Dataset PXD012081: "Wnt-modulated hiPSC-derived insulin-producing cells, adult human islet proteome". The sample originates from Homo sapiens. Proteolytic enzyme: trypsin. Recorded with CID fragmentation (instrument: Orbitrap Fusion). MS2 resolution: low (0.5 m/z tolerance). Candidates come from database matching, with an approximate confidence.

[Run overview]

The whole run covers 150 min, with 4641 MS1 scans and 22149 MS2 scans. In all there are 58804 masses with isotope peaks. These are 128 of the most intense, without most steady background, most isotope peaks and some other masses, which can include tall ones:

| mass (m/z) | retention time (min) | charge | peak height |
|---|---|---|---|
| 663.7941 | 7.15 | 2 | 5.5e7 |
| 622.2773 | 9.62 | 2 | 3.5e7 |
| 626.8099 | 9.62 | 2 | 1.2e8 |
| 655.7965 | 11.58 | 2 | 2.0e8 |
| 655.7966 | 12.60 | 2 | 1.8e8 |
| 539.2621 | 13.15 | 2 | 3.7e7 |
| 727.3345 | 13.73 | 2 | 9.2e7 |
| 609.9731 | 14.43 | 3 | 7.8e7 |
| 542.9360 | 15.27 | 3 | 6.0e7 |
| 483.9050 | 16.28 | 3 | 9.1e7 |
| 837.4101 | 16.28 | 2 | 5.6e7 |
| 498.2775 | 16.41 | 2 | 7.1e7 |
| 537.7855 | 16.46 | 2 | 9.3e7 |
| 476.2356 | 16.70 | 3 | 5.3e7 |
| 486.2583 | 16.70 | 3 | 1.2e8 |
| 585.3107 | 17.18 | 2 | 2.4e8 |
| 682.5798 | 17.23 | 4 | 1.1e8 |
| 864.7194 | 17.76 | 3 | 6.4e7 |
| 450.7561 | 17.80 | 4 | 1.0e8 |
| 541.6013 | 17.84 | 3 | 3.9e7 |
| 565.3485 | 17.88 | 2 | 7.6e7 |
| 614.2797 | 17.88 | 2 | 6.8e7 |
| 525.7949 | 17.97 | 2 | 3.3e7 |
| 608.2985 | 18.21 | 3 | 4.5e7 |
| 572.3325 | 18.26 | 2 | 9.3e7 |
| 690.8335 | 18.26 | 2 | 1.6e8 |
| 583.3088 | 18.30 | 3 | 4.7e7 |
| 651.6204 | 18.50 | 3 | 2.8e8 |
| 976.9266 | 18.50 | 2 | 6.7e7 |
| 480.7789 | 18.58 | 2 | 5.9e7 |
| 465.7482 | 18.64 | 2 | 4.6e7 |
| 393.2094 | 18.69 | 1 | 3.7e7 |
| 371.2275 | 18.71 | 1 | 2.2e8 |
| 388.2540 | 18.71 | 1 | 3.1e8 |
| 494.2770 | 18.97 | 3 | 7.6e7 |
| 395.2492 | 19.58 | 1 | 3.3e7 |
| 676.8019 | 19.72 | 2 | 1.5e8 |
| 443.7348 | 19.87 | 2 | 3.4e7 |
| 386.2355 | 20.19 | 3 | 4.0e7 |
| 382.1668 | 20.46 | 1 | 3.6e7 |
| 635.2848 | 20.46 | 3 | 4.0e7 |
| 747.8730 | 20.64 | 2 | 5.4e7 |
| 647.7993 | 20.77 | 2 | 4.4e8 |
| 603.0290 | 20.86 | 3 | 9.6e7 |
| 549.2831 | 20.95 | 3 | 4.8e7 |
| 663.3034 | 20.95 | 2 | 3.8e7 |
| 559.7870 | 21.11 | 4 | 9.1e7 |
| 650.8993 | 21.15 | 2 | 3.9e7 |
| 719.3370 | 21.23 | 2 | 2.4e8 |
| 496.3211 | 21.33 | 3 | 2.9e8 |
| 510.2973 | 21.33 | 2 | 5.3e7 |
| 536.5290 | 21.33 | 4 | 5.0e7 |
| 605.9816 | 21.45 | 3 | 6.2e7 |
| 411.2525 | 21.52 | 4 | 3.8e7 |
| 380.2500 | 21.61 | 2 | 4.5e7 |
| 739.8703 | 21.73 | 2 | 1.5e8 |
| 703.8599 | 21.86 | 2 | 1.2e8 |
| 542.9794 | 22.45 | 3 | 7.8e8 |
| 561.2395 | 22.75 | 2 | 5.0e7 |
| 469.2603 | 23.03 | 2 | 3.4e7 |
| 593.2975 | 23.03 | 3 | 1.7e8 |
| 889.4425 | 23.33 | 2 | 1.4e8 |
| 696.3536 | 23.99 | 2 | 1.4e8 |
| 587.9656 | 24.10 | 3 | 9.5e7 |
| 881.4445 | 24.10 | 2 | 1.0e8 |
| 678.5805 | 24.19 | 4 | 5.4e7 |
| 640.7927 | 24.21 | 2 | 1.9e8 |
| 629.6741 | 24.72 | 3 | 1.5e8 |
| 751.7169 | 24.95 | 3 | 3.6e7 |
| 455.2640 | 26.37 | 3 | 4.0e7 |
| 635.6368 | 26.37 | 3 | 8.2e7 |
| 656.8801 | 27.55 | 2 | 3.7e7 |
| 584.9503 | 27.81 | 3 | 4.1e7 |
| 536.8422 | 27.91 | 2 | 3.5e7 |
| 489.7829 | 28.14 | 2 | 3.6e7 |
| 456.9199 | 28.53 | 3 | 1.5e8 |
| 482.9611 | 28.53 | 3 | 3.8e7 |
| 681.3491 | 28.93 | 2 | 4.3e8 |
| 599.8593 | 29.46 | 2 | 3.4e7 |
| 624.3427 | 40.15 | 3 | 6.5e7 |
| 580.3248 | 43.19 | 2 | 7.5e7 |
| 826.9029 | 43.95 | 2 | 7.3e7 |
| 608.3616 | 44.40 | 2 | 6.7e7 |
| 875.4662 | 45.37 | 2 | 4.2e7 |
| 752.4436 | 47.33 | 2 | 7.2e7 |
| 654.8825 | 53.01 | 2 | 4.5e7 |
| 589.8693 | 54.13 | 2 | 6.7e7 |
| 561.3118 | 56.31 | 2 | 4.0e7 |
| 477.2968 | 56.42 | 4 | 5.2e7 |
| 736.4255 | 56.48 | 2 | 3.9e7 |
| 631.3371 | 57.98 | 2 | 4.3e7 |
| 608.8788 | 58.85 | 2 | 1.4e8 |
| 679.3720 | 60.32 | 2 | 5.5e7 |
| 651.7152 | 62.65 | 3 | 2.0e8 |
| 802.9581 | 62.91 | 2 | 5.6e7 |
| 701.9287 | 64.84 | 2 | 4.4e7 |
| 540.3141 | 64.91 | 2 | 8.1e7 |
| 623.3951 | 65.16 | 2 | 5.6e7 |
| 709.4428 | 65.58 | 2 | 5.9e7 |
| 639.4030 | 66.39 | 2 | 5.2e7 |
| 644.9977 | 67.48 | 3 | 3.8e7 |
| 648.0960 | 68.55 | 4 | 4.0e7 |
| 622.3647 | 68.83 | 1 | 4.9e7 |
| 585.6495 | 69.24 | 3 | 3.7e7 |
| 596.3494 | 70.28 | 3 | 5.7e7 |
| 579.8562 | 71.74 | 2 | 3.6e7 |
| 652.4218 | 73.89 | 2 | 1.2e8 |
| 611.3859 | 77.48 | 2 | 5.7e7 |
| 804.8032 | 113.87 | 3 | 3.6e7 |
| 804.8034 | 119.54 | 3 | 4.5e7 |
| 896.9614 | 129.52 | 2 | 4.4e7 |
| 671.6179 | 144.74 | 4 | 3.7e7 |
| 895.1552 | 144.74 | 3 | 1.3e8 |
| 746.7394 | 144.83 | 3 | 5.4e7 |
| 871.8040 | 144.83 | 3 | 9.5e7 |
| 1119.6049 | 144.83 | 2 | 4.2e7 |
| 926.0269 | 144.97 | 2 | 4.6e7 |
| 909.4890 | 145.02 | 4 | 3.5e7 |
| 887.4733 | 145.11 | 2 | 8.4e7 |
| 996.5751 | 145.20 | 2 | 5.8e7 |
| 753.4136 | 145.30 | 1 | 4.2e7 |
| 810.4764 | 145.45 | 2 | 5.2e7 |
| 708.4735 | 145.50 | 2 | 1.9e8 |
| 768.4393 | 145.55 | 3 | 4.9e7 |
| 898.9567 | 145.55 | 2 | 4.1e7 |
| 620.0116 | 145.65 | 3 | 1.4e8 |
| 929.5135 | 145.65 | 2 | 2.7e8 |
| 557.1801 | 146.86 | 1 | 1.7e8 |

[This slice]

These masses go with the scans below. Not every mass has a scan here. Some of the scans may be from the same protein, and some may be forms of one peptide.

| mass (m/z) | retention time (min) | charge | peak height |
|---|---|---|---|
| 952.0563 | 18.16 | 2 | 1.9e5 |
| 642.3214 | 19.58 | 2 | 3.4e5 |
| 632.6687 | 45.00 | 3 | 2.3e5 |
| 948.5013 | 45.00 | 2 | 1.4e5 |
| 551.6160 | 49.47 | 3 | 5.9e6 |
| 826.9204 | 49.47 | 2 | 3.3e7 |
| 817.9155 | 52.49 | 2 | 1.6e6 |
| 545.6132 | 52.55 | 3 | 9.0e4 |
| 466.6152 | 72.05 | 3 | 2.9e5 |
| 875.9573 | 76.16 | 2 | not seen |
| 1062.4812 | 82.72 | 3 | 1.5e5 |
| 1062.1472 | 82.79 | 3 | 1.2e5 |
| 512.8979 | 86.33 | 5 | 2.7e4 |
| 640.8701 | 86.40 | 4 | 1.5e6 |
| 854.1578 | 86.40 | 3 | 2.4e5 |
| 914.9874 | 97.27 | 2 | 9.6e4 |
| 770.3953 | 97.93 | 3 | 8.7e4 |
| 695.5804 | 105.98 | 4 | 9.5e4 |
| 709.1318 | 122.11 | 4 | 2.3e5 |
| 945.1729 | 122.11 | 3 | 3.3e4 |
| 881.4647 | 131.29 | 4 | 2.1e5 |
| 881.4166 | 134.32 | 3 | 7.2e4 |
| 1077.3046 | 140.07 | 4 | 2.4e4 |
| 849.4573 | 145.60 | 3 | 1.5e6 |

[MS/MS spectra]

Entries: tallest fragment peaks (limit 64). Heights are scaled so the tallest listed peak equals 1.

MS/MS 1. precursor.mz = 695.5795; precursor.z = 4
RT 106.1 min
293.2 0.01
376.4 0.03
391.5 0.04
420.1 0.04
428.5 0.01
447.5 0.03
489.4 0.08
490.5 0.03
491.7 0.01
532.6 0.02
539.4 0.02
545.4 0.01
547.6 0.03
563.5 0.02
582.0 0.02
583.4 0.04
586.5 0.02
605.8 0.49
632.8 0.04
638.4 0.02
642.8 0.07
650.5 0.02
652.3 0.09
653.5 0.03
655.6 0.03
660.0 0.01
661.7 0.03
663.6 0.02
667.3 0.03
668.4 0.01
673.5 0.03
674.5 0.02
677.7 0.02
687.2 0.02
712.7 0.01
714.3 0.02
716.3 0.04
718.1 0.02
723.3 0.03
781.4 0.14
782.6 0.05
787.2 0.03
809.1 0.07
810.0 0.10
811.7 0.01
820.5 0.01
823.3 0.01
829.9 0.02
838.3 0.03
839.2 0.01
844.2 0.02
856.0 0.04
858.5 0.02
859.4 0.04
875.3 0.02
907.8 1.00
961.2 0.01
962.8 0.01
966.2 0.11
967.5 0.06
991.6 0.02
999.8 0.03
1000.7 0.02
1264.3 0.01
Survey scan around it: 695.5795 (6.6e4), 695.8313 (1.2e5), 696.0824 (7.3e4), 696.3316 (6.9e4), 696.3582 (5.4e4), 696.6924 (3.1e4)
Peptide candidates:
- (+229.16)-VC(+57.02)YEGQPVGEFIHC(+57.02)LQNHPEH [99%]
Fragment matches:
293.2 0.01 ?
376.4 0.03 ?
391.5 0.04 ?
420.1 0.04 ?
428.5 0.01 ?
447.5 0.03 ?
489.4 0.08 b2
490.5 0.03 b2+i
491.7 0.01 ?
532.6 0.02 ?
539.4 0.02 ?
545.4 0.01 ?
547.6 0.03 ?
563.5 0.02 ?
582.0 0.02 ?
583.4 0.04 ?
586.5 0.02 ?
605.8 0.49 ?
632.8 0.04 ?
638.4 0.02 ?
642.8 0.07 y10^2
650.5 0.02 ?
652.3 0.09 b3
653.5 0.03 b3+i
655.6 0.03 ?
660.0 0.01 ?
661.7 0.03 ?
663.6 0.02 ?
667.3 0.03 ?
668.4 0.01 ?
673.5 0.03 ?
674.5 0.02 ?
677.7 0.02 ?
687.2 0.02 ?
712.7 0.01 ?
714.3 0.02 ?
716.3 0.04 y11^2
718.1 0.02 ?
723.3 0.03 ?
781.4 0.14 b4
782.6 0.05 ?
787.2 0.03 ?
809.1 0.07 ?
810.0 0.10 ?
811.7 0.01 ?
820.5 0.01 ?
823.3 0.01 ?
829.9 0.02 ?
838.3 0.03 b5
839.2 0.01 b5+i
844.2 0.02 ?
856.0 0.04 ?
858.5 0.02 ?
859.4 0.04 ?
875.3 0.02 ?
907.8 1.00 y15^2
961.2 0.01 ?
962.8 0.01 ?
966.2 0.11 b6
967.5 0.06 ?
991.6 0.02 ?
999.8 0.03 y17^2
1000.7 0.02 ?
1264.3 0.01 ?

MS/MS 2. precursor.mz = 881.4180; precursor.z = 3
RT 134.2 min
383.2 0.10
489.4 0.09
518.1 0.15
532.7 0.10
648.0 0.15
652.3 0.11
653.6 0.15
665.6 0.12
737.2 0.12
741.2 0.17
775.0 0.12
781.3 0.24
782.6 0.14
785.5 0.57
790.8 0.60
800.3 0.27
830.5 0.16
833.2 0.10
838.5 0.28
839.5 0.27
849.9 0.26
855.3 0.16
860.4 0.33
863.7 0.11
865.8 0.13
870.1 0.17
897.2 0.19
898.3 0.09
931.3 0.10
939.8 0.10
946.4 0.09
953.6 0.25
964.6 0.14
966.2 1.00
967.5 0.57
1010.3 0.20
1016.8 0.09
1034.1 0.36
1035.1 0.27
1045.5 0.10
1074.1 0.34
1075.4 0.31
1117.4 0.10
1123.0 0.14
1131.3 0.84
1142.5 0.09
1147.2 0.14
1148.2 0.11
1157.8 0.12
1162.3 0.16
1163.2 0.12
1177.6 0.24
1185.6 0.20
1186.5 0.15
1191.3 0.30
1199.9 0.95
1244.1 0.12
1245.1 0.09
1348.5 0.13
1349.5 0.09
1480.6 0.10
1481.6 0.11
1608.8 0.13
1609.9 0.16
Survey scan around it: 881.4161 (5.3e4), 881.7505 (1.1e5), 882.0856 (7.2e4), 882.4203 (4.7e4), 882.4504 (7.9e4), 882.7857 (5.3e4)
Against scan 1, this peptide measures about 137.06 Da lighter. Shared peaks include scan 1's b3, b4 and b6. Shifted by that mass, divided by the ion's charge: scan 1's y11^2 to 648.0 (y10^2 here), y17^2 to 931.3 (y16^2 here).
Peptide candidates:
- (+229.16)-VC(+57.02)YEGQPVGEFIHC(+57.02)LQNHPE [99%]
Fragment matches:
383.2 0.10 ?
489.4 0.09 ?
518.1 0.15 ?
532.7 0.10 ?
648.0 0.15 y10^2
652.3 0.11 b3
653.6 0.15 ?
665.6 0.12 ?
737.2 0.12 y6
741.2 0.17 y12^2
775.0 0.12 ?
781.3 0.24 b4
782.6 0.14 ?
785.5 0.57 ?
790.8 0.60 y13^2
800.3 0.27 ?
830.5 0.16 ?
833.2 0.10 ?
838.5 0.28 ?
839.5 0.27 ?
849.9 0.26 ?
855.3 0.16 ?
860.4 0.33 ?
863.7 0.11 ?
865.8 0.13 ?
870.1 0.17 ?
897.2 0.19 y7
898.3 0.09 y7+i
931.3 0.10 y16^2
939.8 0.10 ?
946.4 0.09 ?
953.6 0.25 b14^2
964.6 0.14 ?
966.2 1.00 b6
967.5 0.57 ?
1010.3 0.20 b15^2
1016.8 0.09 ?
1034.1 0.36 y8
1035.1 0.27 y8+i
1045.5 0.10 ?
1074.1 0.34 b16^2
1075.4 0.31 ?
1117.4 0.10 ?
1123.0 0.14 ?
1131.3 0.84 b17^2
1142.5 0.09 ?
1147.2 0.14 y9
1148.2 0.11 y9+i
1157.8 0.12 y19^2
1162.3 0.16 ?
1163.2 0.12 ?
1177.6 0.24 ?
1185.6 0.20 ?
1186.5 0.15 ?
1191.3 0.30 ?
1199.9 0.95 b18^2
1244.1 0.12 ?
1245.1 0.09 ?
1348.5 0.13 b10
1349.5 0.09 b10+i
1480.6 0.10 y12
1481.6 0.11 y12+i
1608.8 0.13 b12
1609.9 0.16 ?

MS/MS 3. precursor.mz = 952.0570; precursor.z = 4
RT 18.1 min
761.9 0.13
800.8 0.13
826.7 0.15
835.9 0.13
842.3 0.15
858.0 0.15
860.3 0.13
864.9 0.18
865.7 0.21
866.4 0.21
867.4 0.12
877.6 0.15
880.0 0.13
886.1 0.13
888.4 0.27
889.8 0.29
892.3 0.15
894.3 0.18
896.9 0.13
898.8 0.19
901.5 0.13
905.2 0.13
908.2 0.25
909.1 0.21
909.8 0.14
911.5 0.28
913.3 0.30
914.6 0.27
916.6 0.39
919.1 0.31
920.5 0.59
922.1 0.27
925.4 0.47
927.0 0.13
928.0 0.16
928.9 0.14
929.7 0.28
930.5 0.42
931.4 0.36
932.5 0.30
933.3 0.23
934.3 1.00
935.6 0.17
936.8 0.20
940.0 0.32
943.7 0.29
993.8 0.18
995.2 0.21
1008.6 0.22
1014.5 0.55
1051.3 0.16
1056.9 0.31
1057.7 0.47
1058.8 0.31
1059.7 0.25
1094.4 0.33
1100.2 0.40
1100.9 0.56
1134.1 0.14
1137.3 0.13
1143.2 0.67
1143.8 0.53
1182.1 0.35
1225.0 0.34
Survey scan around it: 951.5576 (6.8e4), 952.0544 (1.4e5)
Peptide candidates: not identified

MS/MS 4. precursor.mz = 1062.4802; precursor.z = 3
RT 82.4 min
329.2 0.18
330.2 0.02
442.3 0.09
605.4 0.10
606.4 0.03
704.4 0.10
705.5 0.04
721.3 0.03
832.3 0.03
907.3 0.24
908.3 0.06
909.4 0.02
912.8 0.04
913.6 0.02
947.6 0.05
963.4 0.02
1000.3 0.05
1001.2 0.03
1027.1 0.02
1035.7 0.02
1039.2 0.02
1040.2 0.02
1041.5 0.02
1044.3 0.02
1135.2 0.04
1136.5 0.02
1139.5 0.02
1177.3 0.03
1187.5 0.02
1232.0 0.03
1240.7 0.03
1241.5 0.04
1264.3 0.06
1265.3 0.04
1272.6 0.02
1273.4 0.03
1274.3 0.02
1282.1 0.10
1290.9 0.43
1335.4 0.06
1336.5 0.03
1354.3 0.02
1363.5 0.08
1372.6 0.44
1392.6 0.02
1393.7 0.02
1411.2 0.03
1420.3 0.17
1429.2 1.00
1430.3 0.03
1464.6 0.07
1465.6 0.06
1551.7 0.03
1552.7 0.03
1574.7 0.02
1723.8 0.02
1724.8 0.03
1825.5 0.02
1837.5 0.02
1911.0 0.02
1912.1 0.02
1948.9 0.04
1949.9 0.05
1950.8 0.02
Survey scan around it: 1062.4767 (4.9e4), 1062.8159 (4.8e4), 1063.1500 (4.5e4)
Peptide candidates:
- (+229.16)-TC(+57.02)ETGEPMEAESGDTSSEGPAQ(+0.98)VYLPGR [40%]
- (+229.16)-TC(+57.02)ETGEPMEAESGDTSSEGPAQVYLPGR at M+1 [30%]
Deamidation and a 13C precursor both add about 1 Da.
Fragment matches (first sequence):
329.2 0.18 y3
330.2 0.02 ?
442.3 0.09 y4
605.4 0.10 y5
606.4 0.03 y5+i
704.4 0.10 y6
705.5 0.04 y6+i
721.3 0.03 b4
832.3 0.03 ?
907.3 0.24 b6
908.3 0.06 b6+i
909.4 0.02 ?
912.8 0.04 b15^2
913.6 0.02 ?
947.6 0.05 b16-H2O^2
963.4 0.02 ?
1000.3 0.05 ?
1001.2 0.03 ?
1027.1 0.02 ?
1035.7 0.02 ?
1039.2 0.02 ?
1040.2 0.02 ?
1041.5 0.02 y10-NH3
1044.3 0.02 ?
1135.2 0.04 ?
1136.5 0.02 ?
1139.5 0.02 ?
1177.3 0.03 ?
1187.5 0.02 y11
1232.0 0.03 ?
1240.7 0.03 ?
1241.5 0.04 b22^2
1264.3 0.06 ?
1265.3 0.04 ?
1272.6 0.02 ?
1273.4 0.03 ?
1274.3 0.02 ?
1282.1 0.10 b23-H2O^2
1290.9 0.43 b23^2
1335.4 0.06 b10
1336.5 0.03 b10+i
1354.3 0.02 ?
1363.5 0.08 b24-H2O^2
1372.6 0.44 b24^2
1392.6 0.02 ?
1393.7 0.02 ?
1411.2 0.03 ?
1420.3 0.17 b25-H2O^2
1429.2 1.00 b25^2
1430.3 0.03 ?
1464.6 0.07 b11
1465.6 0.06 b11+i
1551.7 0.03 b12
1552.7 0.03 b12+i
1574.7 0.02 ?
1723.8 0.02 b14
1724.8 0.03 b14+i
1825.5 0.02 ?
1837.5 0.02 ?
1911.0 0.02 ?
1912.1 0.02 ?
1948.9 0.04 ?
1949.9 0.05 ?
1950.8 0.02 ?

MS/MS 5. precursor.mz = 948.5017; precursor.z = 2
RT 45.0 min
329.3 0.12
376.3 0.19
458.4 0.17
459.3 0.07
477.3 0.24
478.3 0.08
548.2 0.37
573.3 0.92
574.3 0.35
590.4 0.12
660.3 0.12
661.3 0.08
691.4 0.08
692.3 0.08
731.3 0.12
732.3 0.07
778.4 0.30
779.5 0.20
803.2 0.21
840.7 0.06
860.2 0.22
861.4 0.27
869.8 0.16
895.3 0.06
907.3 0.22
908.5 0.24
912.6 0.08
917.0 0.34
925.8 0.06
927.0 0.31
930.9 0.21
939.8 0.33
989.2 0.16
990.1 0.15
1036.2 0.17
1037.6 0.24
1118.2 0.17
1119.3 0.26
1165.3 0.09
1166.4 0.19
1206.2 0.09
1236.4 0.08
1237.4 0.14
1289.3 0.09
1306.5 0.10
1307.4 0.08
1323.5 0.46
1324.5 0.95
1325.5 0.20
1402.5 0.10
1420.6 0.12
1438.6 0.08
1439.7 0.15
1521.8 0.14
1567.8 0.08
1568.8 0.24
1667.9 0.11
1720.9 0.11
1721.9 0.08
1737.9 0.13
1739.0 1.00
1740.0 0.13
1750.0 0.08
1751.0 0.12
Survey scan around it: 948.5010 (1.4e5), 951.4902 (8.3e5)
Peptide candidates:
- (+229.16)-VEDSAEEESTLTK(+229.16) [90%]
Fragment matches:
329.3 0.12 b1
376.3 0.19 y1
458.4 0.17 b2
459.3 0.07 b2+i
477.3 0.24 y2
478.3 0.08 y2+i
548.2 0.37 ?
573.3 0.92 b3
574.3 0.35 b3+i
590.4 0.12 y3
660.3 0.12 b4
661.3 0.08 ?
691.4 0.08 y4
692.3 0.08 ?
731.3 0.12 b5
732.3 0.07 ?
778.4 0.30 y5
779.5 0.20 ?
803.2 0.21 ?
840.7 0.06 ?
860.2 0.22 b6
861.4 0.27 ?
869.8 0.16 ?
895.3 0.06 ?
907.3 0.22 y6
908.5 0.24 ?
912.6 0.08 ?
917.0 0.34 ?
925.8 0.06 ?
927.0 0.31 ?
930.9 0.21 ?
939.8 0.33 parent-H2O^2
989.2 0.16 b7
990.1 0.15 ?
1036.2 0.17 y7
1037.6 0.24 ?
1118.2 0.17 b8
1119.3 0.26 ?
1165.3 0.09 y8
1166.4 0.19 ?
1206.2 0.09 ?
1236.4 0.08 y9
1237.4 0.14 ?
1289.3 0.09 ?
1306.5 0.10 b10
1307.4 0.08 b10+i
1323.5 0.46 y10
1324.5 0.95 ?
1325.5 0.20 ?
1402.5 0.10 ?
1420.6 0.12 y11-H2O
1438.6 0.08 y11
1439.7 0.15 ?
1521.8 0.14 ?
1567.8 0.08 y12
1568.8 0.24 ?
1667.9 0.11 ?
1720.9 0.11 ?
1721.9 0.08 ?
1737.9 0.13 ?
1739.0 1.00 ?
1740.0 0.13 ?
1750.0 0.08 ?
1751.0 0.12 ?

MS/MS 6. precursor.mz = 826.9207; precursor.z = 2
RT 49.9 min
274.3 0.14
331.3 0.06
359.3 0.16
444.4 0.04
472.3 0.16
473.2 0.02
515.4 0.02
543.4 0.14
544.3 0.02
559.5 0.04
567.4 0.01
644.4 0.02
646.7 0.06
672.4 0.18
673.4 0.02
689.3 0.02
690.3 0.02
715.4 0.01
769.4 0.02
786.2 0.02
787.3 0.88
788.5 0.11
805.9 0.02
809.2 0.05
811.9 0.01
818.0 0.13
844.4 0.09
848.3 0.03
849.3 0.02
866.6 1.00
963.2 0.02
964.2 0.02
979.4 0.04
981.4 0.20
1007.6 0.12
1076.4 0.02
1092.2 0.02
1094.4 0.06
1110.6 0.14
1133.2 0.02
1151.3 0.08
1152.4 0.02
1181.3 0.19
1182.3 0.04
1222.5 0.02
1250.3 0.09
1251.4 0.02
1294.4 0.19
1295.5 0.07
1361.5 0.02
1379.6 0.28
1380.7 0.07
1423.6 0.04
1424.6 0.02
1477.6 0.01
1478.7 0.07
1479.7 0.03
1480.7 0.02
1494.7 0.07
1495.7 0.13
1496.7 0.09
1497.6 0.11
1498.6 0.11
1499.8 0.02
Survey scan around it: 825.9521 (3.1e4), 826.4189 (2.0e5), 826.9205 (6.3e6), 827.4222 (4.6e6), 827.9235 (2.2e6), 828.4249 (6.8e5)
Peptide candidates:
- (+229.16)-ELAEDGYSGVEVR [99%]
Fragment matches:
274.3 0.14 y2
331.3 0.06 a1
359.3 0.16 b1
444.4 0.04 a2
472.3 0.16 b2
473.2 0.02 b2+i
515.4 0.02 ?
543.4 0.14 b3
544.3 0.02 b3+i
559.5 0.04 y5
567.4 0.01 ?
644.4 0.02 a4
646.7 0.06 ?
672.4 0.18 b4
673.4 0.02 b4+i
689.3 0.02 ?
690.3 0.02 ?
715.4 0.01 ?
769.4 0.02 b5-H2O
786.2 0.02 ?
787.3 0.88 b5
788.5 0.11 b5+i
805.9 0.02 ?
809.2 0.05 y7
811.9 0.01 ?
818.0 0.13 parent-H2O^2
844.4 0.09 b6
848.3 0.03 y8-H2O
849.3 0.02 ?
866.6 1.00 y8
963.2 0.02 ?
964.2 0.02 ?
979.4 0.04 a7
981.4 0.20 y9
1007.6 0.12 b7
1076.4 0.02 ?
1092.2 0.02 ?
1094.4 0.06 b8
1110.6 0.14 y10
1133.2 0.02 ?
1151.3 0.08 ?
1152.4 0.02 ?
1181.3 0.19 y11
1182.3 0.04 y11+i
1222.5 0.02 ?
1250.3 0.09 ?
1251.4 0.02 ?
1294.4 0.19 y12
1295.5 0.07 y12+i
1361.5 0.02 ?
1379.6 0.28 b11
1380.7 0.07 b11+i
1423.6 0.04 ?
1424.6 0.02 ?
1477.6 0.01 ?
1478.7 0.07 b12
1479.7 0.03 b12+i
1480.7 0.02 ?
1494.7 0.07 ?
1495.7 0.13 ?
1496.7 0.09 ?
1497.6 0.11 ?
1498.6 0.11 ?
1499.8 0.02 ?

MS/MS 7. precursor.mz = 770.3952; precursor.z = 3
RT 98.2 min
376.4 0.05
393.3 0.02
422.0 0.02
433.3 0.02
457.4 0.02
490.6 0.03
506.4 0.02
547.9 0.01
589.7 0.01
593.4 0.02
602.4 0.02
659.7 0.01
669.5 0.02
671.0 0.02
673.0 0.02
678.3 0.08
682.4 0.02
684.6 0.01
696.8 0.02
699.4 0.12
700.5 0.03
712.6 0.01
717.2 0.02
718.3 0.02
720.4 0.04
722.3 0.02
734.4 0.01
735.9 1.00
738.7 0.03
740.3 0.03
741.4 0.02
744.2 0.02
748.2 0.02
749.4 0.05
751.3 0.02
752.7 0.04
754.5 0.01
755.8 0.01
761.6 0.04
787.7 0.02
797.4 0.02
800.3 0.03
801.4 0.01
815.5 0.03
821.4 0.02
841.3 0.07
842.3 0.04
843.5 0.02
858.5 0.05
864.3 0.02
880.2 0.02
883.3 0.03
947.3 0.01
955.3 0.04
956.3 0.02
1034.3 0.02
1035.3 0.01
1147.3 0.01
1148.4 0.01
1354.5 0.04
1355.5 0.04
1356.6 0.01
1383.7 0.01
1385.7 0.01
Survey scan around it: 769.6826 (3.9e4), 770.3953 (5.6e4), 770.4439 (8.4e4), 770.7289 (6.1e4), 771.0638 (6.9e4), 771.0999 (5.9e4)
Peptide candidates:
- (+229.16)-LNPQC(+57.02)IPYTLQNHYYR [90%]
Fragment matches:
376.4 0.05 ?
393.3 0.02 ?
422.0 0.02 ?
433.3 0.02 ?
457.4 0.02 b2
490.6 0.03 ?
506.4 0.02 ?
547.9 0.01 ?
589.7 0.01 ?
593.4 0.02 ?
602.4 0.02 ?
659.7 0.01 ?
669.5 0.02 ?
671.0 0.02 ?
673.0 0.02 ?
678.3 0.08 ?
682.4 0.02 ?
684.6 0.01 ?
696.8 0.02 ?
699.4 0.12 ?
700.5 0.03 ?
712.6 0.01 ?
717.2 0.02 ?
718.3 0.02 ?
720.4 0.04 ?
722.3 0.02 ?
734.4 0.01 ?
735.9 1.00 ?
738.7 0.03 ?
740.3 0.03 ?
741.4 0.02 ?
744.2 0.02 ?
748.2 0.02 ?
749.4 0.05 ?
751.3 0.02 ?
752.7 0.04 ?
754.5 0.01 ?
755.8 0.01 ?
761.6 0.04 ?
787.7 0.02 ?
797.4 0.02 ?
800.3 0.03 ?
801.4 0.01 ?
815.5 0.03 ?
821.4 0.02 ?
841.3 0.07 ?
842.3 0.04 ?
843.5 0.02 ?
858.5 0.05 ?
864.3 0.02 ?
880.2 0.02 ?
883.3 0.03 ?
947.3 0.01 ?
955.3 0.04 b6
956.3 0.02 b6+i
1034.3 0.02 ?
1035.3 0.01 ?
1147.3 0.01 ?
1148.4 0.01 ?
1354.5 0.04 y10
1355.5 0.04 ?
1356.6 0.01 ?
1383.7 0.01 ?
1385.7 0.01 ?

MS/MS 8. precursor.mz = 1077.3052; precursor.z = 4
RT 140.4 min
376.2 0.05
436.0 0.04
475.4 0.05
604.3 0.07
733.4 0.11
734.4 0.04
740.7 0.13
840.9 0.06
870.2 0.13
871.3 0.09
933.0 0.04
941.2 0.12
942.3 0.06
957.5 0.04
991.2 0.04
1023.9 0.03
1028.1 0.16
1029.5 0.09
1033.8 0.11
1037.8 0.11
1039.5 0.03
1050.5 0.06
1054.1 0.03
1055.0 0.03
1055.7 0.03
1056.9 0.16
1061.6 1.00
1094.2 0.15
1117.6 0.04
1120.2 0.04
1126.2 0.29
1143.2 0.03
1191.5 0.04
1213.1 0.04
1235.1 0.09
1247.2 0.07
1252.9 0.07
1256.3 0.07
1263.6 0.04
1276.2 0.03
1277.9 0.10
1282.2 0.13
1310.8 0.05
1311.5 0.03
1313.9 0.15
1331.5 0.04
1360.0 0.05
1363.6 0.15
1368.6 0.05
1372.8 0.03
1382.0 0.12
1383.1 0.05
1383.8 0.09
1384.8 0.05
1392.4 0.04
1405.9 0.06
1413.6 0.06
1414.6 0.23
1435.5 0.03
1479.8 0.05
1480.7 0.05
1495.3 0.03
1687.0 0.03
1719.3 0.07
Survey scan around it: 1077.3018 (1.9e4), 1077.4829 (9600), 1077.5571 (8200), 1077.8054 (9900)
Peptide candidates:
- (+229.16)-SWVNQM(+15.99)ESQTGEASK(+229.16)LPYDVTPEQALAHEEVK(+229.16) at M+1 [90%]
Fragment matches:
376.2 0.05 y1
436.0 0.04 ?
475.4 0.05 y2
604.3 0.07 y3
733.4 0.11 y4
734.4 0.04 y4+i
740.7 0.13 y11^2
840.9 0.06 ?
870.2 0.13 y5
871.3 0.09 ?
933.0 0.04 ?
941.2 0.12 y6
942.3 0.06 y6+i
957.5 0.04 ?
991.2 0.04 b6
1023.9 0.03 ?
1028.1 0.16 y16^2
1029.5 0.09 ?
1033.8 0.11 y24^3
1037.8 0.11 ?
1039.5 0.03 ?
1050.5 0.06 ?
1054.1 0.03 ?
1055.0 0.03 ?
1055.7 0.03 ?
1056.9 0.16 ?
1061.6 1.00 ?
1094.2 0.15 ?
1117.6 0.04 ?
1120.2 0.04 b7
1126.2 0.29 b16^2
1143.2 0.03 ?
1191.5 0.04 ?
1213.1 0.04 ?
1235.1 0.09 ?
1247.2 0.07 b18-H2O^2
1252.9 0.07 ?
1256.3 0.07 b18^2
1263.6 0.04 ?
1276.2 0.03 ?
1277.9 0.10 b30^3
1282.2 0.13 ?
1310.8 0.05 ?
1311.5 0.03 ?
1313.9 0.15 b19^2
1331.5 0.04 ?
1360.0 0.05 ?
1363.6 0.15 b20^2
1368.6 0.05 ?
1372.8 0.03 ?
1382.0 0.12 ?
1383.1 0.05 ?
1383.8 0.09 ?
1384.8 0.05 ?
1392.4 0.04 ?
1405.9 0.06 ?
1413.6 0.06 b21^2
1414.6 0.23 ?
1435.5 0.03 y22^2
1479.8 0.05 y11
1480.7 0.05 y11+i
1495.3 0.03 ?
1687.0 0.03 ?
1719.3 0.07 ?

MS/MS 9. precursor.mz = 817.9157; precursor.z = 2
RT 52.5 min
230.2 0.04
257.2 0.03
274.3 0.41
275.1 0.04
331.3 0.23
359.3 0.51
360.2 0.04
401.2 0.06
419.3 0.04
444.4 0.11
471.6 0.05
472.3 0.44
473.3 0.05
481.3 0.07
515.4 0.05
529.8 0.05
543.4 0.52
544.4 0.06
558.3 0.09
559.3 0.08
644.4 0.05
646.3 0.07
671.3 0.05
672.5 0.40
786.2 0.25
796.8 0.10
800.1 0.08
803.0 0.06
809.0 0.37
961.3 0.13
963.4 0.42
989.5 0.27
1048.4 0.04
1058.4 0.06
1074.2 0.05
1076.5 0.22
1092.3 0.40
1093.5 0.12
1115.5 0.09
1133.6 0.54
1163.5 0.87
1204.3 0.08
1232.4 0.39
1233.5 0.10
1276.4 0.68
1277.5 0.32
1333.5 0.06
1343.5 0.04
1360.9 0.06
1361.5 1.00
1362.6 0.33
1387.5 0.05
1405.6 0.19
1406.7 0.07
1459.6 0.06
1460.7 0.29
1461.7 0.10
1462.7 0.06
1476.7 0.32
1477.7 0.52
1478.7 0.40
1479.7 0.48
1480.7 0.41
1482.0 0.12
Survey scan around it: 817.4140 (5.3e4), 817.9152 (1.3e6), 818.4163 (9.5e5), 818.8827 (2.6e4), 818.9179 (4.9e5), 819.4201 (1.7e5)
Compared with scan 6, the neutral mass is about 18.01 Da lighter. The peaks in common include that scan's b1, b2, b3, b4 and y2. Moved by the same mass: scan 6's b7 to 989.5, b8 to 1076.5, b11 to 1361.5, b12 to 1460.7, y9 to 963.4.
Peptide candidates:
- (+229.16)-ELAED(-18.01)GYSGVEVR [85%]
Fragment matches:
230.2 0.04 ?
257.2 0.03 y2-NH3
274.3 0.41 y2
275.1 0.04 ?
331.3 0.23 a1
359.3 0.51 b1
360.2 0.04 b1+i
401.2 0.06 ?
419.3 0.04 ?
444.4 0.11 a2
471.6 0.05 ?
472.3 0.44 b2
473.3 0.05 b2+i
481.3 0.07 ?
515.4 0.05 a3
529.8 0.05 ?
543.4 0.52 b3
544.4 0.06 b3+i
558.3 0.09 ?
559.3 0.08 ?
644.4 0.05 a4
646.3 0.07 y6
671.3 0.05 ?
672.5 0.40 b4
786.2 0.25 ?
796.8 0.10 ?
800.1 0.08 ?
803.0 0.06 ?
809.0 0.37 parent-H2O^2
961.3 0.13 ?
963.4 0.42 y9
989.5 0.27 b7
1048.4 0.04 ?
1058.4 0.06 b8-H2O
1074.2 0.05 ?
1076.5 0.22 b8
1092.3 0.40 y10
1093.5 0.12 ?
1115.5 0.09 b9-H2O
1133.6 0.54 b9
1163.5 0.87 y11
1204.3 0.08 ?
1232.4 0.39 b10
1233.5 0.10 b10+i
1276.4 0.68 y12
1277.5 0.32 y12+i
1333.5 0.06 ?
1343.5 0.04 b11-H2O
1360.9 0.06 ?
1361.5 1.00 b11
1362.6 0.33 b11+i
1387.5 0.05 ?
1405.6 0.19 ?
1406.7 0.07 ?
1459.6 0.06 ?
1460.7 0.29 b12
1461.7 0.10 b12+i
1462.7 0.06 ?
1476.7 0.32 ?
1477.7 0.52 ?
1478.7 0.40 ?
1479.7 0.48 ?
1480.7 0.41 ?
1482.0 0.12 ?

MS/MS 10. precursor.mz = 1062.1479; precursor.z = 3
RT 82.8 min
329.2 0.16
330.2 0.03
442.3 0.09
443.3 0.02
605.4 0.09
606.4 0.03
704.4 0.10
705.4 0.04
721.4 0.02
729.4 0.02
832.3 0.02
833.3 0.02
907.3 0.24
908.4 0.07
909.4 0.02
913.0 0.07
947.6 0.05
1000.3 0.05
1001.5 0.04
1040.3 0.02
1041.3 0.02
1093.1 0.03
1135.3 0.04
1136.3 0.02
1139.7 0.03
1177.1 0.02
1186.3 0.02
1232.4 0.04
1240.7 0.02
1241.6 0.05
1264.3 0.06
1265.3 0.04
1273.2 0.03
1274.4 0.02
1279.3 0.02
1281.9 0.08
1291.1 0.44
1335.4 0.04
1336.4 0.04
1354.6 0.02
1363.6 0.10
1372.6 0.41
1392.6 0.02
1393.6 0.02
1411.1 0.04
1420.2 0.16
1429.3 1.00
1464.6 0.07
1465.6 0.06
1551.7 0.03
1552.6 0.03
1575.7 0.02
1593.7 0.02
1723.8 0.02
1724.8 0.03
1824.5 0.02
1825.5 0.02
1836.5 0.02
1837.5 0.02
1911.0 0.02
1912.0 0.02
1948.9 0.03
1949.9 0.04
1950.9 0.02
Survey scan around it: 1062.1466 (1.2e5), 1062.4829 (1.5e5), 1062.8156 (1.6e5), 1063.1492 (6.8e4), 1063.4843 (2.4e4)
Peptide candidates:
- (+229.16)-TC(+57.02)ETGEPMEAESGDTSSEGPAQVYLPGR [99%]
Fragment matches:
329.2 0.16 y3
330.2 0.03 ?
442.3 0.09 y4
443.3 0.02 y4+i
605.4 0.09 y5
606.4 0.03 y5+i
704.4 0.10 y6
705.4 0.04 y6+i
721.4 0.02 b4
729.4 0.02 ?
832.3 0.02 y7
833.3 0.02 ?
907.3 0.24 b6
908.4 0.07 b6+i
909.4 0.02 ?
913.0 0.07 b15^2
947.6 0.05 ?
1000.3 0.05 ?
1001.5 0.04 ?
1040.3 0.02 ?
1041.3 0.02 ?
1093.1 0.03 b19^2
1135.3 0.04 b8
1136.3 0.02 b8+i
1139.7 0.03 y22^2
1177.1 0.02 ?
1186.3 0.02 ?
1232.4 0.04 ?
1240.7 0.02 ?
1241.6 0.05 ?
1264.3 0.06 b9
1265.3 0.04 b9+i
1273.2 0.03 ?
1274.4 0.02 ?
1279.3 0.02 ?
1281.9 0.08 ?
1291.1 0.44 ?
1335.4 0.04 b10
1336.4 0.04 b10+i
1354.6 0.02 ?
1363.6 0.10 ?
1372.6 0.41 b24^2
1392.6 0.02 ?
1393.6 0.02 ?
1411.1 0.04 ?
1420.2 0.16 ?
1429.3 1.00 ?
1464.6 0.07 b11
1465.6 0.06 b11+i
1551.7 0.03 b12
1552.6 0.03 b12+i
1575.7 0.02 ?
1593.7 0.02 ?
1723.8 0.02 b14
1724.8 0.03 b14+i
1824.5 0.02 ?
1825.5 0.02 ?
1836.5 0.02 ?
1837.5 0.02 ?
1911.0 0.02 ?
1912.0 0.02 ?
1948.9 0.03 ?
1949.9 0.04 ?
1950.9 0.02 ?

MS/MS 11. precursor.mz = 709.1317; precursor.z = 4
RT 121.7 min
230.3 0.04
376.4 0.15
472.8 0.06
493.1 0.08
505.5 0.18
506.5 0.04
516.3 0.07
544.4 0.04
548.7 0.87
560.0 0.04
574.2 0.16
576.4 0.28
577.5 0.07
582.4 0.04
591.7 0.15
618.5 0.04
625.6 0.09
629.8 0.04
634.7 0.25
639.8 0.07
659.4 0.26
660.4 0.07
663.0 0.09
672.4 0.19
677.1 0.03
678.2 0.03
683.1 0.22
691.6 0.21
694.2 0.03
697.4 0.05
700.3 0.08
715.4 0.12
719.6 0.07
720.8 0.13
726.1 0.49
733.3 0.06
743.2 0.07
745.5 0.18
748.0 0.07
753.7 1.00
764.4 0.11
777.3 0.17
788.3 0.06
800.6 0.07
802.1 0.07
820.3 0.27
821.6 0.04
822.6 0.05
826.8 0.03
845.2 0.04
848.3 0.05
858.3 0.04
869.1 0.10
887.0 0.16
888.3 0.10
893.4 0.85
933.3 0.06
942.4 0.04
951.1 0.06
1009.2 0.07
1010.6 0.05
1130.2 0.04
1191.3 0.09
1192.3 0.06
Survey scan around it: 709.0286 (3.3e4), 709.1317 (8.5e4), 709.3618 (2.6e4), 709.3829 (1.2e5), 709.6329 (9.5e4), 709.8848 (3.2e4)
Peptide candidates:
- (+229.16)-ANEDELK(+229.16)RLDEELEDAEK(+229.16) [99%]
Fragment matches:
230.3 0.04 ?
376.4 0.15 y1
472.8 0.06 ?
493.1 0.08 ?
505.5 0.18 y2
506.5 0.04 y2+i
516.3 0.07 a3
544.4 0.04 b3
548.7 0.87 b10^3
560.0 0.04 ?
574.2 0.16 ?
576.4 0.28 y3
577.5 0.07 y3+i
582.4 0.04 ?
591.7 0.15 b11^3
618.5 0.04 ?
625.6 0.09 ?
629.8 0.04 ?
634.7 0.25 b12^3
639.8 0.07 ?
659.4 0.26 b4
660.4 0.07 b4+i
663.0 0.09 ?
672.4 0.19 b13^3
677.1 0.03 ?
678.2 0.03 ?
683.1 0.22 y13^3
691.6 0.21 y4
694.2 0.03 ?
697.4 0.05 ?
700.3 0.08 ?
715.4 0.12 b14^3
719.6 0.07 ?
720.8 0.13 ?
726.1 0.49 y14^3
733.3 0.06 ?
743.2 0.07 ?
745.5 0.18 ?
748.0 0.07 ?
753.7 1.00 b15^3
764.4 0.11 y15^3 or b9^2
777.3 0.17 b16^3
788.3 0.06 ?
800.6 0.07 ?
802.1 0.07 ?
820.3 0.27 y5 or b17^3
821.6 0.04 ?
822.6 0.05 ?
826.8 0.03 ?
845.2 0.04 ?
848.3 0.05 ?
858.3 0.04 ?
869.1 0.10 ?
887.0 0.16 ?
888.3 0.10 ?
893.4 0.85 ?
933.3 0.06 ?
942.4 0.04 ?
951.1 0.06 b12^2
1009.2 0.07 ?
1010.6 0.05 ?
1130.2 0.04 ?
1191.3 0.09 ?
1192.3 0.06 ?

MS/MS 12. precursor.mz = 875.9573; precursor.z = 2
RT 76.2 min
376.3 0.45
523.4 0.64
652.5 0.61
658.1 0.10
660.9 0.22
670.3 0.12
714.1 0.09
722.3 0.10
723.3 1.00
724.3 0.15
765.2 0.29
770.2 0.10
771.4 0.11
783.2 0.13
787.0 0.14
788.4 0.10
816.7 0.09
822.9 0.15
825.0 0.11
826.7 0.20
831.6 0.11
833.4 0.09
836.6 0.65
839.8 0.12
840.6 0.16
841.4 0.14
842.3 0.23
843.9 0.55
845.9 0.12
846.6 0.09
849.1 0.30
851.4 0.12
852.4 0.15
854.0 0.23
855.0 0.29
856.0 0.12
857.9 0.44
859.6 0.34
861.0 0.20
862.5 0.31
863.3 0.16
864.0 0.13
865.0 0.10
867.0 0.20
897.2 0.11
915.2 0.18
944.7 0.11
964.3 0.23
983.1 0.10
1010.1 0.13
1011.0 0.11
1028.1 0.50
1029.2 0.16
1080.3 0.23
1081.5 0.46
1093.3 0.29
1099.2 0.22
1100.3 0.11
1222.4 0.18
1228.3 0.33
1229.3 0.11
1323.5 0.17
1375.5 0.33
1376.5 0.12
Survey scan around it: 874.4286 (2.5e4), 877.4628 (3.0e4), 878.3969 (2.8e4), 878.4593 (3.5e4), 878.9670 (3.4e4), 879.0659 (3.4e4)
Peptide candidates:
- ADQLTEEQIAEFK(+229.16) [99%]
Fragment matches:
376.3 0.45 y1
523.4 0.64 y2
652.5 0.61 y3
658.1 0.10 b6
660.9 0.22 ?
670.3 0.12 ?
714.1 0.09 ?
722.3 0.10 ?
723.3 1.00 y4
724.3 0.15 y4+i
765.2 0.29 ?
770.2 0.10 b7-NH3
771.4 0.11 ?
783.2 0.13 ?
787.0 0.14 ?
788.4 0.10 ?
816.7 0.09 ?
822.9 0.15 ?
825.0 0.11 ?
826.7 0.20 ?
831.6 0.11 ?
833.4 0.09 ?
836.6 0.65 y5
839.8 0.12 ?
840.6 0.16 ?
841.4 0.14 ?
842.3 0.23 ?
843.9 0.55 ?
845.9 0.12 ?
846.6 0.09 ?
849.1 0.30 ?
851.4 0.12 ?
852.4 0.15 ?
854.0 0.23 ?
855.0 0.29 ?
856.0 0.12 ?
857.9 0.44 ?
859.6 0.34 ?
861.0 0.20 ?
862.5 0.31 ?
863.3 0.16 ?
864.0 0.13 ?
865.0 0.10 ?
867.0 0.20 parent-H2O^2
897.2 0.11 b8-H2O
915.2 0.18 b8
944.7 0.11 ?
964.3 0.23 y6
983.1 0.10 ?
1010.1 0.13 ?
1011.0 0.11 ?
1028.1 0.50 b9
1029.2 0.16 b9+i
1080.3 0.23 ?
1081.5 0.46 ?
1093.3 0.29 y7
1099.2 0.22 ?
1100.3 0.11 ?
1222.4 0.18 y8
1228.3 0.33 b11
1229.3 0.11 b11+i
1323.5 0.17 y9
1375.5 0.33 b12
1376.5 0.12 b12+i

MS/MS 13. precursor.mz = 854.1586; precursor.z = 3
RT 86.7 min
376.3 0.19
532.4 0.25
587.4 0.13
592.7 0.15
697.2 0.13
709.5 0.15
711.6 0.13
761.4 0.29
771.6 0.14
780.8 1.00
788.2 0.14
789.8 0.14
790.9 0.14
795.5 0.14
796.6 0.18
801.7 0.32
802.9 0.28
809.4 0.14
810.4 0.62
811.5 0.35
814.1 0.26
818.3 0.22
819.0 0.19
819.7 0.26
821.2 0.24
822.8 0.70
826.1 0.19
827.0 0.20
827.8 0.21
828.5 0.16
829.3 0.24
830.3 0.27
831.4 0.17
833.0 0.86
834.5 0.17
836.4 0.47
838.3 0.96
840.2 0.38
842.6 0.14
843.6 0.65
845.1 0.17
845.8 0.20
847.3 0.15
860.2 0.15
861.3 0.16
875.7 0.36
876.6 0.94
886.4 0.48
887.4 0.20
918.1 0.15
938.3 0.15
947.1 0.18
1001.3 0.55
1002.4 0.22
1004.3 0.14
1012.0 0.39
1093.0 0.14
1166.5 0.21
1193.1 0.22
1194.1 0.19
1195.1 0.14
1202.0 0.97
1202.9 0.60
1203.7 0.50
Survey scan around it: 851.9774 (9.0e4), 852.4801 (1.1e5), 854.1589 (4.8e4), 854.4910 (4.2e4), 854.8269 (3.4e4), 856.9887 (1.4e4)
Peptide candidates:
- (+229.16)-K(+229.16)IADDK(+229.16)YNDTFWK(+229.16) [99%]
Fragment matches:
376.3 0.19 y1
532.4 0.25 ?
587.4 0.13 b1
592.7 0.15 ?
697.2 0.13 ?
709.5 0.15 y3
711.6 0.13 ?
761.4 0.29 b7^2
771.6 0.14 b3 or y8-H2O^2
780.8 1.00 y8^2
788.2 0.14 ?
789.8 0.14 ?
790.9 0.14 ?
795.5 0.14 ?
796.6 0.18 ?
801.7 0.32 ?
802.9 0.28 ?
809.4 0.14 ?
810.4 0.62 y4
811.5 0.35 y4+i
814.1 0.26 ?
818.3 0.22 b8^2
819.0 0.19 ?
819.7 0.26 ?
821.2 0.24 ?
822.8 0.70 ?
826.1 0.19 ?
827.0 0.20 ?
827.8 0.21 ?
828.5 0.16 ?
829.3 0.24 ?
830.3 0.27 ?
831.4 0.17 ?
833.0 0.86 ?
834.5 0.17 ?
836.4 0.47 ?
838.3 0.96 y9^2
840.2 0.38 ?
842.6 0.14 ?
843.6 0.65 ?
845.1 0.17 ?
845.8 0.20 ?
847.3 0.15 ?
860.2 0.15 ?
861.3 0.16 ?
875.7 0.36 b9^2
876.6 0.94 ?
886.4 0.48 b4
887.4 0.20 b4+i
918.1 0.15 ?
938.3 0.15 ?
947.1 0.18 ?
1001.3 0.55 b5
1002.4 0.22 b5+i
1004.3 0.14 ?
1012.0 0.39 ?
1093.0 0.14 b12^2
1166.5 0.21 ?
1193.1 0.22 ?
1194.1 0.19 ?
1195.1 0.14 ?
1202.0 0.97 ?
1202.9 0.60 ?
1203.7 0.50 ?

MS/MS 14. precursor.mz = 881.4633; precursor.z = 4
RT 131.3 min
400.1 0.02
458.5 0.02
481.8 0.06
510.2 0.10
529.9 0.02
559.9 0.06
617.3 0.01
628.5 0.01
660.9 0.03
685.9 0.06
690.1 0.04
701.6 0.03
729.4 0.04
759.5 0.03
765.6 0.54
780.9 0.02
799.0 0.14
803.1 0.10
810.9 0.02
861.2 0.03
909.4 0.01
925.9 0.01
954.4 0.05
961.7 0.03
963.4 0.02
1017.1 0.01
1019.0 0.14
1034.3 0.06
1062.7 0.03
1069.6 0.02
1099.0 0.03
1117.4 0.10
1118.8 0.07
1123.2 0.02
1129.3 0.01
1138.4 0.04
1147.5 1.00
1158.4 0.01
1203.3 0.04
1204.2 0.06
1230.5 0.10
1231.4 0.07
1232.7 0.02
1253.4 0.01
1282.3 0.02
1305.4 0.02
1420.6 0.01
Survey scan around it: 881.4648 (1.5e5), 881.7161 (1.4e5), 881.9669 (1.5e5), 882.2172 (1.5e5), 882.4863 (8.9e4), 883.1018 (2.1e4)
Peptide candidates:
- (+229.16)-SPDVGLYGVIPEC(+57.02)GETYHSDLAEAK(+229.16)K(+229.16) [99%]
Fragment matches:
400.1 0.02 ?
458.5 0.02 ?
481.8 0.06 ?
510.2 0.10 b8^2
529.9 0.02 ?
559.9 0.06 ?
617.3 0.01 ?
628.5 0.01 ?
660.9 0.03 ?
685.9 0.06 ?
690.1 0.04 ?
701.6 0.03 ?
729.4 0.04 ?
759.5 0.03 ?
765.6 0.54 ?
780.9 0.02 ?
799.0 0.14 ?
803.1 0.10 y17^3
810.9 0.02 ?
861.2 0.03 ?
909.4 0.01 ?
925.9 0.01 ?
954.4 0.05 ?
961.7 0.03 ?
963.4 0.02 ?
1017.1 0.01 ?
1019.0 0.14 ?
1034.3 0.06 ?
1062.7 0.03 ?
1069.6 0.02 ?
1099.0 0.03 ?
1117.4 0.10 b9 or y6
1118.8 0.07 ?
1123.2 0.02 ?
1129.3 0.01 ?
1138.4 0.04 ?
1147.5 1.00 y16^2
1158.4 0.01 ?
1203.3 0.04 ?
1204.2 0.06 ?
1230.5 0.10 b10
1231.4 0.07 b10+i
1232.7 0.02 ?
1253.4 0.01 ?
1282.3 0.02 ?
1305.4 0.02 ?
1420.6 0.01 ?

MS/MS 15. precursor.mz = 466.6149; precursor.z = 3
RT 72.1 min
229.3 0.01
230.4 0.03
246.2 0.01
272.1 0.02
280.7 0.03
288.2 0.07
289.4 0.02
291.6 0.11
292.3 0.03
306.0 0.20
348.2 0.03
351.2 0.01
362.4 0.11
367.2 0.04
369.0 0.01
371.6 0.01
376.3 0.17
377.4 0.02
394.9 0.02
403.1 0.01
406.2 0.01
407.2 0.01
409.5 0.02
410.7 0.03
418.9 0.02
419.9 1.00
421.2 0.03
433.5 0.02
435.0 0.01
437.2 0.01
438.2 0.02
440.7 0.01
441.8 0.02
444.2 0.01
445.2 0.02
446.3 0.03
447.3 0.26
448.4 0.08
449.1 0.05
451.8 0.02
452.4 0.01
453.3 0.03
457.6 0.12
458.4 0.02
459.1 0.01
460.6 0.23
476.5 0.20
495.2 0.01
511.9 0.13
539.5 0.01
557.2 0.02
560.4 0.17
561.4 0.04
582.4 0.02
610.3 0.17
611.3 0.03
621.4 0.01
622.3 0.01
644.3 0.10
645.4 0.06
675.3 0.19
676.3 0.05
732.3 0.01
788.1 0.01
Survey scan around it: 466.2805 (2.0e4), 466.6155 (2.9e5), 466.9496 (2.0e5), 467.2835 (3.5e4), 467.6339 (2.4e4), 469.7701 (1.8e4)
Peptide candidates:
- (+229.16)-WGHLDLAK(+229.16) [95%]
Fragment matches:
229.3 0.01 ?
230.4 0.03 ?
246.2 0.01 ?
272.1 0.02 ?
280.7 0.03 y3^2
288.2 0.07 ?
289.4 0.02 ?
291.6 0.11 ?
292.3 0.03 ?
306.0 0.20 b3^2
348.2 0.03 ?
351.2 0.01 ?
362.4 0.11 b4^2
367.2 0.04 ?
369.0 0.01 ?
371.6 0.01 ?
376.3 0.17 y1
377.4 0.02 y1+i
394.9 0.02 ?
403.1 0.01 ?
406.2 0.01 ?
407.2 0.01 ?
409.5 0.02 ?
410.7 0.03 b5-H2O^2
418.9 0.02 ?
419.9 1.00 b5^2
421.2 0.03 ?
433.5 0.02 ?
435.0 0.01 ?
437.2 0.01 ?
438.2 0.02 ?
440.7 0.01 ?
441.8 0.02 ?
444.2 0.01 ?
445.2 0.02 a2
446.3 0.03 ?
447.3 0.26 y2
448.4 0.08 y2+i
449.1 0.05 ?
451.8 0.02 ?
452.4 0.01 ?
453.3 0.03 ?
457.6 0.12 ?
458.4 0.02 ?
459.1 0.01 ?
460.6 0.23 parent-H2O^3
476.5 0.20 b6^2
495.2 0.01 ?
511.9 0.13 b7^2
539.5 0.01 ?
557.2 0.02 ?
560.4 0.17 y3
561.4 0.04 y3+i
582.4 0.02 a3
610.3 0.17 b3
611.3 0.03 b3+i
621.4 0.01 ?
622.3 0.01 ?
644.3 0.10 ?
645.4 0.06 ?
675.3 0.19 y4
676.3 0.05 y4+i
732.3 0.01 ?
788.1 0.01 ?

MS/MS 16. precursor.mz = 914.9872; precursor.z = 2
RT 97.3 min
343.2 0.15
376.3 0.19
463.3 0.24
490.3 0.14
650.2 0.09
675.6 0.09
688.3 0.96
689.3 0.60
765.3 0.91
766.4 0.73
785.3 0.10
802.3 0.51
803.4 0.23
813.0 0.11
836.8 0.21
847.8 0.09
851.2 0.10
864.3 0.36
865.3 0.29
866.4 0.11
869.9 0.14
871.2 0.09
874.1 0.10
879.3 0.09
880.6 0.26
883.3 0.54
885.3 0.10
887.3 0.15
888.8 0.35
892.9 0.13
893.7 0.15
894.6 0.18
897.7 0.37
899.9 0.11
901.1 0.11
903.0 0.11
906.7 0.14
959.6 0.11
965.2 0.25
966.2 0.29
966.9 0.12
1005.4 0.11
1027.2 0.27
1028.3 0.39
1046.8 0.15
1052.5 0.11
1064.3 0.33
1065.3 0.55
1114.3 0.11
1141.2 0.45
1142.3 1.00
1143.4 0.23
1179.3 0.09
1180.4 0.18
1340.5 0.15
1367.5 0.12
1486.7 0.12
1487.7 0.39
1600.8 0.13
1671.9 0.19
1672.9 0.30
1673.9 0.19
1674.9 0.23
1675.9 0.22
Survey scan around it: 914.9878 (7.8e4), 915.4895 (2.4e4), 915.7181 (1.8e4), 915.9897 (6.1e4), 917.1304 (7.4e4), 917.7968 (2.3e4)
Peptide candidates:
- (+229.16)-LFC(+57.02)DVYNPQSK(+229.16) [99%]
Fragment matches:
343.2 0.15 b1
376.3 0.19 y1
463.3 0.24 y2
490.3 0.14 b2
650.2 0.09 b3
675.6 0.09 ?
688.3 0.96 y4
689.3 0.60 ?
765.3 0.91 b4
766.4 0.73 ?
785.3 0.10 y5-NH3
802.3 0.51 y5
803.4 0.23 y5+i
813.0 0.11 ?
836.8 0.21 ?
847.8 0.09 ?
851.2 0.10 ?
864.3 0.36 b5
865.3 0.29 ?
866.4 0.11 ?
869.9 0.14 ?
871.2 0.09 ?
874.1 0.10 ?
879.3 0.09 ?
880.6 0.26 ?
883.3 0.54 ?
885.3 0.10 ?
887.3 0.15 ?
888.8 0.35 ?
892.9 0.13 ?
893.7 0.15 ?
894.6 0.18 ?
897.7 0.37 ?
899.9 0.11 ?
901.1 0.11 ?
903.0 0.11 ?
906.7 0.14 ?
959.6 0.11 ?
965.2 0.25 y6
966.2 0.29 ?
966.9 0.12 ?
1005.4 0.11 ?
1027.2 0.27 b6
1028.3 0.39 ?
1046.8 0.15 ?
1052.5 0.11 ?
1064.3 0.33 y7
1065.3 0.55 ?
1114.3 0.11 ?
1141.2 0.45 b7
1142.3 1.00 ?
1143.4 0.23 ?
1179.3 0.09 y8
1180.4 0.18 ?
1340.5 0.15 ?
1367.5 0.12 ?
1486.7 0.12 y10
1487.7 0.39 ?
1600.8 0.13 ?
1671.9 0.19 ?
1672.9 0.30 ?
1673.9 0.19 ?
1674.9 0.23 ?
1675.9 0.22 ?

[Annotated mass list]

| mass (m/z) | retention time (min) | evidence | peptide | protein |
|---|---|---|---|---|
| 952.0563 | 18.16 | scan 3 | not assigned | - |
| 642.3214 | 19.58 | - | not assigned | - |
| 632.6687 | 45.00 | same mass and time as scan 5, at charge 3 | (+229.16)-VEDSAEEESTLTK(+229.16) | HYOU1 |
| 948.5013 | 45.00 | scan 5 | (+229.16)-VEDSAEEESTLTK(+229.16) | HYOU1 |
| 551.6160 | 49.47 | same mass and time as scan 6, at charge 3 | (+229.16)-ELAEDGYSGVEVR | RPS3 |
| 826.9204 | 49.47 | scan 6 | (+229.16)-ELAEDGYSGVEVR | RPS3 |
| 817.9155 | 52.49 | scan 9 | (+229.16)-ELAED(-18.01)GYSGVEVR | RPS3 |
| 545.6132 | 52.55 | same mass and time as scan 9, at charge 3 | (+229.16)-ELAED(-18.01)GYSGVEVR | RPS3 |
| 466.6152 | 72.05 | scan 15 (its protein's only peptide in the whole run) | (+229.16)-WGHLDLAK(+229.16) | TMTC4 (rests on one peptide) |
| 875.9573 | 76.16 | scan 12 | ADQLTEEQIAEFK(+229.16) | CALM1 |
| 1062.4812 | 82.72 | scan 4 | (+229.16)-TC(+57.02)ETGEPMEAESGDTSSEGPAQ(+0.98)VYLPGR (only a guess) | GRWD1, if the peptide is right |
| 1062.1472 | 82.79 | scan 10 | (+229.16)-TC(+57.02)ETGEPMEAESGDTSSEGPAQVYLPGR | GRWD1 |
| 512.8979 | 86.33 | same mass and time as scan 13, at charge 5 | (+229.16)-K(+229.16)IADDK(+229.16)YNDTFWK(+229.16) | HSP90B1 |
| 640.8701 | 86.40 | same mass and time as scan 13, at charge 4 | (+229.16)-K(+229.16)IADDK(+229.16)YNDTFWK(+229.16) | HSP90B1 |
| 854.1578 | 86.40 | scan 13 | (+229.16)-K(+229.16)IADDK(+229.16)YNDTFWK(+229.16) | HSP90B1 |
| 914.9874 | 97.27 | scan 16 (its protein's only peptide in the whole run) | (+229.16)-LFC(+57.02)DVYNPQSK(+229.16) | CXXC1 (rests on one peptide) |
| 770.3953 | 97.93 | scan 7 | (+229.16)-LNPQC(+57.02)IPYTLQNHYYR | PARN |
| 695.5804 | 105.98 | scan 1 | (+229.16)-VC(+57.02)YEGQPVGEFIHC(+57.02)LQNHPEH | GPD1 |
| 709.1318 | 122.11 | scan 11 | (+229.16)-ANEDELK(+229.16)RLDEELEDAEK(+229.16) | PSMD6 |
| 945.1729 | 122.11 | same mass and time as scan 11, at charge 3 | (+229.16)-ANEDELK(+229.16)RLDEELEDAEK(+229.16) | PSMD6 |
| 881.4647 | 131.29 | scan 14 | (+229.16)-SPDVGLYGVIPEC(+57.02)GETYHSDLAEAK(+229.16)K(+229.16) | IQGAP1 |
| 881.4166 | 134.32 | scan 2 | (+229.16)-VC(+57.02)YEGQPVGEFIHC(+57.02)LQNHPE | GPD1 |
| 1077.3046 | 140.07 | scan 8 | (+229.16)-SWVNQM(+15.99)ESQTGEASK(+229.16)LPYDVTPEQALAHEEVK(+229.16) at M+1 | IQGAP1 |
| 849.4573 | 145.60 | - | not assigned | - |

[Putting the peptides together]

- Scans 1 and 2: 2 peptides of Glycerol-3-phosphate dehydrogenase [NAD(+)], cytoplasmic (GPD1, P21695). These scans cover residues 328-348 of its 349 residues.
- Scans 8 and 14: 2 peptides of Ras GTPase-activating-like protein IQGAP1 (IQGAP1, P46940). These scans cover residues 648-673 and 1097-1128 of its 1657 residues.